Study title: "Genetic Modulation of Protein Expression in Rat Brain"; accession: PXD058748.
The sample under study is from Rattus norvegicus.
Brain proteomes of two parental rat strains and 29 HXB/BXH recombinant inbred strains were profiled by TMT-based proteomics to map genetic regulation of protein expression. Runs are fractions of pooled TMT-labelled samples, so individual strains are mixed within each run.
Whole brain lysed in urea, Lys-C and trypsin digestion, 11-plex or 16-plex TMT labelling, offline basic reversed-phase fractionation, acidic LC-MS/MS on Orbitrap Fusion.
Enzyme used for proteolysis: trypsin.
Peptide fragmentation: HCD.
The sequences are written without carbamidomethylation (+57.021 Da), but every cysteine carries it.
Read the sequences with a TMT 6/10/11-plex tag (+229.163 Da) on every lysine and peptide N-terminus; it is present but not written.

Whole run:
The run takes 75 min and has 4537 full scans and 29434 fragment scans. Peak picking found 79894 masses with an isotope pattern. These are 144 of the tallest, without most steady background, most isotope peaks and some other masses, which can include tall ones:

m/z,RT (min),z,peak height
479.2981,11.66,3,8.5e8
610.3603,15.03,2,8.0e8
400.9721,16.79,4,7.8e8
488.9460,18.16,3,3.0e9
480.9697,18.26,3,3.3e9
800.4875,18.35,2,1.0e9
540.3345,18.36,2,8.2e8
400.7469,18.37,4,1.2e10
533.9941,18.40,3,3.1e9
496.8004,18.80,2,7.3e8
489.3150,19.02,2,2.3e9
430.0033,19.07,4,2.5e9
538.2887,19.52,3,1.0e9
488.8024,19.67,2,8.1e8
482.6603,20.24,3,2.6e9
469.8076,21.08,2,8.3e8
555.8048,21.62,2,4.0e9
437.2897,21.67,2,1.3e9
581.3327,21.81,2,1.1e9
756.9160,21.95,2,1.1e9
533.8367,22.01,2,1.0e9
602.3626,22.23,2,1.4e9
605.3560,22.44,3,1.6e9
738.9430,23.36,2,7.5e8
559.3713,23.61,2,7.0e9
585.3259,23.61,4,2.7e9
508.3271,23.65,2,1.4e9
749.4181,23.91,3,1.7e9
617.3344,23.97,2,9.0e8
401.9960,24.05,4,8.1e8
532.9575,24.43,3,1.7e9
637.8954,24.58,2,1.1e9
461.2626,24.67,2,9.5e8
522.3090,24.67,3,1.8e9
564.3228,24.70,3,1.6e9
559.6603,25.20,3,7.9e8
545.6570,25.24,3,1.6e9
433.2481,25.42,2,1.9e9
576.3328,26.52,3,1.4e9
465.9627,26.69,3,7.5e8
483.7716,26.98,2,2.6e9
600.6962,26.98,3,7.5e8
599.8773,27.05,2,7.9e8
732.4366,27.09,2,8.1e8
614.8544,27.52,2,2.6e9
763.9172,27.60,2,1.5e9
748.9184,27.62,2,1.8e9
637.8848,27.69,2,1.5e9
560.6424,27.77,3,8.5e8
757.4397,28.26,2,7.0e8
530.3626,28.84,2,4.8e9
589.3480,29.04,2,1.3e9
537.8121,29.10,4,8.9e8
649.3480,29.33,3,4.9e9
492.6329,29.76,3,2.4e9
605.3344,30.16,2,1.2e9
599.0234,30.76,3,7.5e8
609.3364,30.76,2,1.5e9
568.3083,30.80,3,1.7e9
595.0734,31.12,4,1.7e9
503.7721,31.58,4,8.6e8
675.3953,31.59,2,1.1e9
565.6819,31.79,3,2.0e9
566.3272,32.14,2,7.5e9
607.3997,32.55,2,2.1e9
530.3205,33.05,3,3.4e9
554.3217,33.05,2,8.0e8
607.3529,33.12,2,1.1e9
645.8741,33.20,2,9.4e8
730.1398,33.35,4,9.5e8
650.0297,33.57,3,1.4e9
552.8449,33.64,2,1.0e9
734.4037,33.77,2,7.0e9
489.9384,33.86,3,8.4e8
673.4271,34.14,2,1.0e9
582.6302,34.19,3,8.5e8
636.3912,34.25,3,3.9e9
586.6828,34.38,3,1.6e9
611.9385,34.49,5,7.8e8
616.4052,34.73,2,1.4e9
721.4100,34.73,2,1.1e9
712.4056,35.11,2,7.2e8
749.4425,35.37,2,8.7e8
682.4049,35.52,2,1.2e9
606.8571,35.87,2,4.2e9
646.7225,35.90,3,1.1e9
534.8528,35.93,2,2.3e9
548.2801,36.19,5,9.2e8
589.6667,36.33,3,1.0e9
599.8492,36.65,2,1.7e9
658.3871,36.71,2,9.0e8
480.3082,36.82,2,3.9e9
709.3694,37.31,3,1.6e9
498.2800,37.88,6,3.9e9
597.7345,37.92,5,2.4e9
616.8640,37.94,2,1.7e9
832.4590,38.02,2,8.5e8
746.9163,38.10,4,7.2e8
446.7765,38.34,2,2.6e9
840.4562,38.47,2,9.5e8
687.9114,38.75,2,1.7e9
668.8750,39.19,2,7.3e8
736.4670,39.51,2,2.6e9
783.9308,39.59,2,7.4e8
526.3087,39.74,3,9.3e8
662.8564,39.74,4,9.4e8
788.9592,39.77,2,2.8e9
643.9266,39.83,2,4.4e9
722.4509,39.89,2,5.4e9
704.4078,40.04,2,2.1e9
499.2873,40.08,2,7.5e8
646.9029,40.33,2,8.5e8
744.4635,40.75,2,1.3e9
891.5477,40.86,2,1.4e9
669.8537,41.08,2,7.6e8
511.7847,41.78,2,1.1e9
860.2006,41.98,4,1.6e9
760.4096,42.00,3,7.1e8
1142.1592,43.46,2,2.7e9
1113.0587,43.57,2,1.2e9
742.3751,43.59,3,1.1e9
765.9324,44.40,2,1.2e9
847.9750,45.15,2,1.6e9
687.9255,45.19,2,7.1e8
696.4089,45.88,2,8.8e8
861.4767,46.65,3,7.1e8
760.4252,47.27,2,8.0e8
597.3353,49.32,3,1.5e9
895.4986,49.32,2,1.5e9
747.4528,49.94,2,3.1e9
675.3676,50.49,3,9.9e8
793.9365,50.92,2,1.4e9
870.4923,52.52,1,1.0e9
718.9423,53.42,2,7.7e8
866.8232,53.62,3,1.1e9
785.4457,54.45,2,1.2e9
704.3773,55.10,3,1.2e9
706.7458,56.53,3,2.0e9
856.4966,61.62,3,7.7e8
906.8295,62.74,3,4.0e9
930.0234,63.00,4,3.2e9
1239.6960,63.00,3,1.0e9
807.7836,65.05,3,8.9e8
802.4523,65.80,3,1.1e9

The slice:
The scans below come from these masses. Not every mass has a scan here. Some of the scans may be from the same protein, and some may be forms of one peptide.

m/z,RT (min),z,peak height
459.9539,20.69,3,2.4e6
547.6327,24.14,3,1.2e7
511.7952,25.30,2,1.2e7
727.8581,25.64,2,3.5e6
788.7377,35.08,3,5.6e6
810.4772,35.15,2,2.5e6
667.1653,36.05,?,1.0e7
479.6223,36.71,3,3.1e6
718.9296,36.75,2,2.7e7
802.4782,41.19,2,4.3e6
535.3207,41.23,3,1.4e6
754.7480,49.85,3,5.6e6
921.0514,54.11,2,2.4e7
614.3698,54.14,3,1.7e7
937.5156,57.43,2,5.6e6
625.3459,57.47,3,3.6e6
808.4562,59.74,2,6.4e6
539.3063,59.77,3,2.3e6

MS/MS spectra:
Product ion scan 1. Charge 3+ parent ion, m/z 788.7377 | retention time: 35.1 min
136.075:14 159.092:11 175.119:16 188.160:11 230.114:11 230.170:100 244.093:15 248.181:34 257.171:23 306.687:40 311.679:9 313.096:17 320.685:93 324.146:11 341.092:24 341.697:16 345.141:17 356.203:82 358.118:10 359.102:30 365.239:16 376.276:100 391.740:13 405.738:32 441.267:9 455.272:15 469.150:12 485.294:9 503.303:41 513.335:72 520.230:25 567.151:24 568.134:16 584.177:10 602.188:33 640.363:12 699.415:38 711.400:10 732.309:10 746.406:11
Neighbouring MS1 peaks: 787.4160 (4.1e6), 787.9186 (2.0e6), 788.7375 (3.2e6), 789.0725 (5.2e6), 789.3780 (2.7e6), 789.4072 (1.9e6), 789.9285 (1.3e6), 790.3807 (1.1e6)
Assignments: {"136.075": "immonium Y", "175.119": "y(1)", "230.170": "whole tag", "311.679": "b(4)-H2O^2+", "320.685": "b(4)^2+", "356.203": "b(5)^2+", "405.738": "b(6)^2+", "455.272": "b(7)^2+", "485.294": "b(3)-H2O", "503.303": "b(3)", "520.230": "y(4)", "640.363": "b(4)", "711.400": "b(5)", "732.309": "y(6)"}
Match: TATHAVVFAQLYTPDGQCR
Posterior probability: 90%

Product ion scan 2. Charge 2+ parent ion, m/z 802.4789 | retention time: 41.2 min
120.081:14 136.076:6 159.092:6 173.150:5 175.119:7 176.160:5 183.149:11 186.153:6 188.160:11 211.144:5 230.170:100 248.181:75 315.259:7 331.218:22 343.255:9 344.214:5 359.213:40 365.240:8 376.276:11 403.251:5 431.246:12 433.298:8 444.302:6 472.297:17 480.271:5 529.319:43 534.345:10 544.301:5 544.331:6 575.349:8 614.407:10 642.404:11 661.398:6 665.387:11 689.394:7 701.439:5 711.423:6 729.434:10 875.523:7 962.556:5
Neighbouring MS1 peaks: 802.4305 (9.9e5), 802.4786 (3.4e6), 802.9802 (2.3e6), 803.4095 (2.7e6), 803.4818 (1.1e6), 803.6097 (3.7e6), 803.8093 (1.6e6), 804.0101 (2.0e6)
Assignments: {"230.170": "whole tag", "331.218": "a(1)", "359.213": "b(1)", "376.276": "y(1)", "433.298": "y(2)", "444.302": "a(2)", "472.297": "b(2)", "529.319": "b(3)", "534.345": "y(3)", "614.407": "a(4)", "642.404": "b(4)", "665.387": "y(4)", "701.439": "a(5)", "711.423": "b(5)-H2O", "729.434": "b(5)", "875.523": "y(6)", "962.556": "y(7)"}
Match: ELGISPIMTGK
Posterior probability: 99%

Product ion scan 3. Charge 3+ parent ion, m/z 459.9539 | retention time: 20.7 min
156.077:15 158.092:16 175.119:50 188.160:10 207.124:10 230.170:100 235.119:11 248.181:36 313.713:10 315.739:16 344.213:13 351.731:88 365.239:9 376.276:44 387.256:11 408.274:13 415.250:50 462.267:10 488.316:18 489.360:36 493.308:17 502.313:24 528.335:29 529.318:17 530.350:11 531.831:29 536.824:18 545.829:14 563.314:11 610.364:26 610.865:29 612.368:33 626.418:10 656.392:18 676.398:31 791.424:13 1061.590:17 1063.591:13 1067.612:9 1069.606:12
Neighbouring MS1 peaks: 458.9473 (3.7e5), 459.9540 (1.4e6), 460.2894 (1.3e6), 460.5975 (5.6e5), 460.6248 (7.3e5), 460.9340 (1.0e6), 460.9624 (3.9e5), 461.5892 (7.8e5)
Assignments: {"158.092": "y(1)-NH3", "175.119": "y(1)", "230.170": "whole tag", "351.731": "b(2)^2+", "408.274": "b(3)^2+", "462.267": "y(4)", "493.308": "b(5)-H2O^2+", "502.313": "b(5)^2+", "536.824": "b(6)-H2O^2+", "545.829": "b(6)^2+", "563.314": "y(5)", "676.398": "y(6)", "791.424": "y(7)"}
Match: KDITSSIR
Posterior probability: 99%

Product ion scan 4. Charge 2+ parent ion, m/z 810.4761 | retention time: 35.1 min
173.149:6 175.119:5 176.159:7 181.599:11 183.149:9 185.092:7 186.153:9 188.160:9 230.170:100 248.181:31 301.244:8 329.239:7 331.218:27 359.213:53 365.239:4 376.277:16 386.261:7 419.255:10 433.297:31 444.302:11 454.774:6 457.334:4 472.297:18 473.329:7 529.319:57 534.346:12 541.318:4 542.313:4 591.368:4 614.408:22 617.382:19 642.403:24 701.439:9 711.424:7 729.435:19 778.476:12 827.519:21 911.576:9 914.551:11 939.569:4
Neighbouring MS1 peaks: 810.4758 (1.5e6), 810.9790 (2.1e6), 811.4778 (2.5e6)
Relative to scan 2, this peptide measures about 15.99 Da heavier. Shared peaks include scan 2's b(1), b(2), b(3), b(4), b(5), y(1), y(2) and y(3).
Assignments: {"185.092": "internal SP", "230.170": "whole tag", "331.218": "a(1)", "359.213": "b(1)", "376.277": "y(1)", "433.297": "y(2)", "444.302": "a(2)", "472.297": "b(2)", "529.319": "b(3)", "534.346": "y(3)", "614.408": "a(4)", "617.382": "y(4)-CH4SO", "642.403": "b(4)", "701.439": "a(5)", "711.424": "b(5)-H2O", "729.435": "b(5)", "778.476": "parent-CH4SO^2+", "827.519": "y(6)-CH4SO", "911.576": "a(7)", "914.551": "y(7)-CH4SO", "939.569": "b(7)"}
Match: ELGISPIM(+15.99)TGK
Posterior probability: 99%

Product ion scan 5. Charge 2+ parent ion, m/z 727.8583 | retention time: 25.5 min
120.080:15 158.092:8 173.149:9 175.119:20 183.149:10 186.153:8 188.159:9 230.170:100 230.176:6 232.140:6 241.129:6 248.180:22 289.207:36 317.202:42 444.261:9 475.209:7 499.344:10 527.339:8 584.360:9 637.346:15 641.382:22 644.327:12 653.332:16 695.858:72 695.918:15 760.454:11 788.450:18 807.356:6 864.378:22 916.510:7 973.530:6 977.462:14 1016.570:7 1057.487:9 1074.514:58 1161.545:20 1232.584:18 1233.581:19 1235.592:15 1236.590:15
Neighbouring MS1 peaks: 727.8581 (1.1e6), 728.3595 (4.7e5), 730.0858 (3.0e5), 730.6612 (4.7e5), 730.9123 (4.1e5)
Assignments: {"120.080": "immonium F", "158.092": "y(1)-NH3", "175.119": "y(1)", "230.170": "whole tag", "289.207": "a(1)", "317.202": "b(1)", "475.209": "y(4)-CH4SO", "499.344": "a(3)", "527.339": "b(3)", "584.360": "b(4)", "641.382": "b(5)", "695.858": "parent-CH4SO^2+", "760.454": "a(6)", "788.450": "b(6)", "807.356": "y(7)-CH4SO", "864.378": "y(8)-CH4SO", "916.510": "b(7)", "973.530": "b(8)", "977.462": "y(9)-CH4SO", "1074.514": "y(10)-CH4SO"}
Match: SPLGGFQGCM(+15.99)R
Posterior probability: 99%

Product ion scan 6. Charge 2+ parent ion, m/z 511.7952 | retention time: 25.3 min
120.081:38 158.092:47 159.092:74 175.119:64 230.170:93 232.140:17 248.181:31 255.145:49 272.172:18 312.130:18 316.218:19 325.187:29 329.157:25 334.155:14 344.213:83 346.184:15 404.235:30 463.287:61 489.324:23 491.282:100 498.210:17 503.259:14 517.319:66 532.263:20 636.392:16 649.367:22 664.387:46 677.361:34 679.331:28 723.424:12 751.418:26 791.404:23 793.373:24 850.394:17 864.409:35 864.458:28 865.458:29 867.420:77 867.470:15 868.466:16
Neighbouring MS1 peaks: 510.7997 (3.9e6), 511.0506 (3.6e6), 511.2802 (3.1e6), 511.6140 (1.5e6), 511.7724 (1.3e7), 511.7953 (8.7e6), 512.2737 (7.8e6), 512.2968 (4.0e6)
Assignments: {"120.081": "immonium F", "158.092": "y(1)-NH3", "175.119": "y(1)", "230.170": "whole tag", "255.145": "y(2)-NH3", "272.172": "y(2)", "404.235": "b(2)", "489.324": "a(3)", "517.319": "b(3)", "636.392": "a(4)", "664.387": "b(4)", "723.424": "a(5)", "751.418": "b(5)"}
Match: SSLFSPR
Posterior probability: 98%

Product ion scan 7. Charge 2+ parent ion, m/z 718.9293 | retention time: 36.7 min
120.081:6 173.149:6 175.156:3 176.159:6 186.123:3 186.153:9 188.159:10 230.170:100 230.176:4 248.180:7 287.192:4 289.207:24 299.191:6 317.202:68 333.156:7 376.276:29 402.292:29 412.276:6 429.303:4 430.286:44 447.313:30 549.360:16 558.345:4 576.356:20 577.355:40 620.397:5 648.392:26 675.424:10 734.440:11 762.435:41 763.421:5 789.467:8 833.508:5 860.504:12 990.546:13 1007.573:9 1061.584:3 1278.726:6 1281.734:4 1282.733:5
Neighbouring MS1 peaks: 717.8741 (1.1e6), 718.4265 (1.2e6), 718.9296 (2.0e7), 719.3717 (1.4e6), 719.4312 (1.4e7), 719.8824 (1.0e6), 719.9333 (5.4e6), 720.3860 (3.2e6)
Assignments: {"120.081": "immonium F", "230.170": "whole tag", "289.207": "a(1)", "317.202": "b(1)", "333.156": "internal FAN", "376.276": "y(1)", "402.292": "a(2)", "412.276": "b(2)-H2O", "429.303": "y(2)-H2O", "430.286": "b(2)", "447.313": "y(2)", "549.360": "a(3)", "558.345": "y(3)-H2O", "576.356": "y(3)", "577.355": "b(3)", "620.397": "a(4)", "648.392": "b(4)", "675.424": "y(4)", "734.440": "a(5)", "762.435": "b(5)", "789.467": "y(5)", "860.504": "y(6)", "990.546": "b(7)", "1007.573": "y(7)", "1061.584": "b(8)"}
Match: SIFANVEAK
Posterior probability: 99%

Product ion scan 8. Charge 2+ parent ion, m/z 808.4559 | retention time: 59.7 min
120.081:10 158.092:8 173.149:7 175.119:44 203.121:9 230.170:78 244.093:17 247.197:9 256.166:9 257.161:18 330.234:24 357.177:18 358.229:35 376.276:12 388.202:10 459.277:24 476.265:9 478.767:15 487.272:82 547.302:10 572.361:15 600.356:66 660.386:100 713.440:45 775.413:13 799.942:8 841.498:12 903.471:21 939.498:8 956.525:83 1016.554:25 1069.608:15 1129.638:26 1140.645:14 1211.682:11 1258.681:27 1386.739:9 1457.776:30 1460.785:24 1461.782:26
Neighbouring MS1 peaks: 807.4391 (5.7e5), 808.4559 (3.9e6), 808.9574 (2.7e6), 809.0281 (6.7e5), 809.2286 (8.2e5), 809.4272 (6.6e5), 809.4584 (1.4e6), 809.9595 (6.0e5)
Assignments: {"158.092": "y(1)-NH3", "175.119": "y(1)", "230.170": "whole tag", "244.093": "internal QD", "256.166": "internal LAA", "257.161": "y(2)-NH3", "330.234": "a(1)", "357.177": "internal IQD", "358.229": "b(1)", "388.202": "y(3)-NH3", "459.277": "a(2)", "476.265": "y(4)", "487.272": "b(2)", "547.302": "y(5)", "572.361": "a(3)", "600.356": "b(3)", "660.386": "y(6)", "713.440": "b(4)", "775.413": "y(7)", "799.942": "parent-NH3^2+", "841.498": "b(5)", "903.471": "y(8)", "939.498": "b(6)-NH3", "956.525": "b(6)", "1016.554": "y(9)", "1069.608": "b(7)", "1129.638": "y(10)", "1140.645": "b(8)", "1211.682": "b(9)", "1258.681": "y(11)"}
Match: QEIIQDLAAMVR
Posterior probability: 99%

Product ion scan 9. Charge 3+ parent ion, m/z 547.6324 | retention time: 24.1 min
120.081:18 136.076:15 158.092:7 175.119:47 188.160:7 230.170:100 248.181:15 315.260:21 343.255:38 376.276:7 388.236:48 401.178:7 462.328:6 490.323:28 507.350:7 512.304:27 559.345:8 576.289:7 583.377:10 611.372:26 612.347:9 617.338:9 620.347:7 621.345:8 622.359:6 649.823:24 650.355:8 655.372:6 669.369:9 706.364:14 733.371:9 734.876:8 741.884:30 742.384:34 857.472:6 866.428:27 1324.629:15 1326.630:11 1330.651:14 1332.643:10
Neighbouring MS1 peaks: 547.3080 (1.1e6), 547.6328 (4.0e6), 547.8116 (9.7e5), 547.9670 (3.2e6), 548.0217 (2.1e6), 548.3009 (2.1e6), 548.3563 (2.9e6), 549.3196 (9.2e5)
Assignments: {"120.081": "immonium F", "158.092": "y(1)-NH3", "175.119": "y(1)", "230.170": "whole tag", "315.260": "a(1)", "343.255": "b(1)", "388.236": "y(4)^2+", "401.178": "y(3)-NH3", "462.328": "a(2)", "490.323": "b(2)", "576.289": "y(7)^2+", "612.347": "b(6)^2+", "622.359": "a(3)", "649.823": "y(8)^2+", "650.355": "b(3)", "669.369": "b(7)^2+", "866.428": "b(5)"}
Match: LFCTDKNER
Posterior probability: 99%

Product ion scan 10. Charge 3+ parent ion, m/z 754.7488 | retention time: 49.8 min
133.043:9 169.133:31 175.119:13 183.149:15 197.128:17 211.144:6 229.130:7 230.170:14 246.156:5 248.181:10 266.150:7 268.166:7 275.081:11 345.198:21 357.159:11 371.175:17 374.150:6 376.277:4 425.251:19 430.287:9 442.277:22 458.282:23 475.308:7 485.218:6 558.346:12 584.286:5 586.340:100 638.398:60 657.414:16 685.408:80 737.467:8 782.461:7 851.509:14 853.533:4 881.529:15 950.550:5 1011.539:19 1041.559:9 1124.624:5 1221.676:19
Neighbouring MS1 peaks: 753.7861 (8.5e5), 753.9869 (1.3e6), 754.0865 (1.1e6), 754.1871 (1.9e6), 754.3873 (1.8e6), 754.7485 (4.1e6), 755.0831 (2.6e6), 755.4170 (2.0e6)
Assignments: {"133.043": "immonium C(cam)", "169.133": "internal VP-CO", "175.119": "y(1)", "183.149": "internal PL-CO", "197.128": "internal VP", "211.144": "internal PL", "229.130": "y(2)-NH3", "230.170": "whole tag", "246.156": "y(2)", "268.166": "internal PVA", "275.081": "internal CN", "345.198": "b(1)", "357.159": "internal PVC", "371.175": "internal CPL", "374.150": "internal CNV", "425.251": "y(4)-NH3", "430.287": "a(2)", "442.277": "y(4)", "458.282": "b(2)", "485.218": "internal PLCN", "558.346": "a(3)", "584.286": "internal PLCNV", "586.340": "b(3)", "638.398": "y(6)", "657.414": "a(4)", "685.408": "b(4)", "737.467": "y(7)", "782.461": "b(5)", "851.509": "y(8)", "853.533": "a(6)", "881.529": "b(6)", "1011.539": "y(9)", "1041.559": "b(7)", "1124.624": "y(10)", "1221.676": "y(11)"}
Match: DIQVPVCPLCNVPVPVAR
Posterior probability: 99%

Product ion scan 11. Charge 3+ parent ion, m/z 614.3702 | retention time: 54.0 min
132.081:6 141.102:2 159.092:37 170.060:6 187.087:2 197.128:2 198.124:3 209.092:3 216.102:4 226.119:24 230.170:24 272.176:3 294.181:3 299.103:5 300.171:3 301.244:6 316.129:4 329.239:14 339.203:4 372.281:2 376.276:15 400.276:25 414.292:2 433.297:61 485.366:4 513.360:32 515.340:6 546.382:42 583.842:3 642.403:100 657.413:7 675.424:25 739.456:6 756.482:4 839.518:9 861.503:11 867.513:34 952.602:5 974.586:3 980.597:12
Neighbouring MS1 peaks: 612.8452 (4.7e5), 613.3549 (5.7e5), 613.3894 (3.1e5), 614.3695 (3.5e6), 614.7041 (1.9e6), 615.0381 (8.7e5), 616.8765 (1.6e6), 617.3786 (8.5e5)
Assignments: {"159.092": "immonium W", "198.124": "internal PQ-CO", "226.119": "internal PQ", "230.170": "whole tag", "272.176": "internal LW-CO", "300.171": "internal LW", "301.244": "a(1)", "316.129": "internal WE", "329.239": "b(1)", "339.203": "internal PQL", "372.281": "a(2)", "376.276": "y(1)", "400.276": "b(2)", "433.297": "y(2)", "485.366": "a(3)", "513.360": "b(3)", "546.382": "y(3)", "642.403": "b(4)", "657.413": "y(4)-H2O", "675.424": "y(4)", "739.456": "b(5)", "839.518": "a(6)", "861.503": "y(5)", "867.513": "b(6)", "952.602": "a(7)", "974.586": "y(6)", "980.597": "b(7)"}
Match: VALEPQLWELGK
Posterior probability: 99%

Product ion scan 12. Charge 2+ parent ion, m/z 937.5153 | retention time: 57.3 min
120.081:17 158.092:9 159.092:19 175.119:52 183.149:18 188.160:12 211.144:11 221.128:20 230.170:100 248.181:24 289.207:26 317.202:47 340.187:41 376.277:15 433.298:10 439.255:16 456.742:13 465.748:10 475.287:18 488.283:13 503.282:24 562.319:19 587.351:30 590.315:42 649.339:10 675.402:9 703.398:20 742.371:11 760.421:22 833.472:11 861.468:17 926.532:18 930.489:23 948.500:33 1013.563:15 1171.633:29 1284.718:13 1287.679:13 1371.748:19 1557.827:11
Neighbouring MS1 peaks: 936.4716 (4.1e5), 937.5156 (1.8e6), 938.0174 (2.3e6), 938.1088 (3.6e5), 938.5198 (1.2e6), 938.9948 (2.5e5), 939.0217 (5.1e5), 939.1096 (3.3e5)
Assignments: {"158.092": "y(1)-NH3", "159.092": "immonium W", "175.119": "y(1)", "183.149": "internal PL-CO", "211.144": "internal PL", "230.170": "whole tag", "289.207": "a(1)", "317.202": "b(1)", "340.187": "internal PLE", "439.255": "internal PLEV", "475.287": "a(2)", "488.283": "y(4)", "503.282": "b(2)", "562.319": "a(3)", "587.351": "y(5)", "590.315": "b(3)", "675.402": "a(4)", "703.398": "b(4)", "760.421": "b(5)", "833.472": "a(6)", "861.468": "b(6)", "926.532": "y(8)", "930.489": "b(7)-H2O", "948.500": "b(7)", "1013.563": "y(9)", "1171.633": "y(11)", "1284.718": "y(12)", "1287.679": "b(10)", "1371.748": "y(13)", "1557.827": "y(14)"}
Match: SWSLGTSPLEVLAER
Posterior probability: 99%

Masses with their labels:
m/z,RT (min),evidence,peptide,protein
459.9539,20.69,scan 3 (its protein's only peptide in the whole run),KDITSSIR,Gtf3c1 (rests on one peptide)
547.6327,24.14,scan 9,LFCTDKNER,Ago2
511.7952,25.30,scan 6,SSLFSPR,Mical3
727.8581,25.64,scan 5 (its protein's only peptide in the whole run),SPLGGFQGCM(+15.99)R,Cntnap4 (rests on one peptide)
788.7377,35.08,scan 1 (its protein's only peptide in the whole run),TATHAVVFAQLYTPDGQCR,Acox3 (rests on one peptide)
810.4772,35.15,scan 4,ELGISPIM(+15.99)TGK,Mical3
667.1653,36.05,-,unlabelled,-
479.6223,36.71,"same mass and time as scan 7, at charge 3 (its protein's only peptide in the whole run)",SIFANVEAK,Washc4 (rests on one peptide)
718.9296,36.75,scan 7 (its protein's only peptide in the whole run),SIFANVEAK,Washc4 (rests on one peptide)
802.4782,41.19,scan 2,ELGISPIMTGK,Mical3
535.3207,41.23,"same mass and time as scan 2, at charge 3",ELGISPIMTGK,Mical3
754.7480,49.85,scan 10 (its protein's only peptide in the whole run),DIQVPVCPLCNVPVPVAR,Zfand2b (rests on one peptide)
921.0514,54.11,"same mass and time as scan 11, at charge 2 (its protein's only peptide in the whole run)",VALEPQLWELGK,Lpcat4 (rests on one peptide)
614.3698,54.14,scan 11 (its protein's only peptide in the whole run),VALEPQLWELGK,Lpcat4 (rests on one peptide)
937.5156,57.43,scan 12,SWSLGTSPLEVLAER,Mical3
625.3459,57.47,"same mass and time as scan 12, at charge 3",SWSLGTSPLEVLAER,Mical3
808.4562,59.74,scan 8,QEIIQDLAAMVR,Ago2
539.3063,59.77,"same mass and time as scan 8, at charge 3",QEIIQDLAAMVR,Ago2

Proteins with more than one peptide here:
- Scans 2, 4, 6 and 12: 3 peptides of F-actin monooxygenase (Mical3, A0ABK0L0V3). These scans cover residues 427-441, 589-599 and 1821-1827 of its 2163 residues.
- Scans 8 and 9: 2 peptides of Protein argonaute-2 (Ago2, Q9QZ81). These scans cover residues 637-648 and 716-724 of its 860 residues.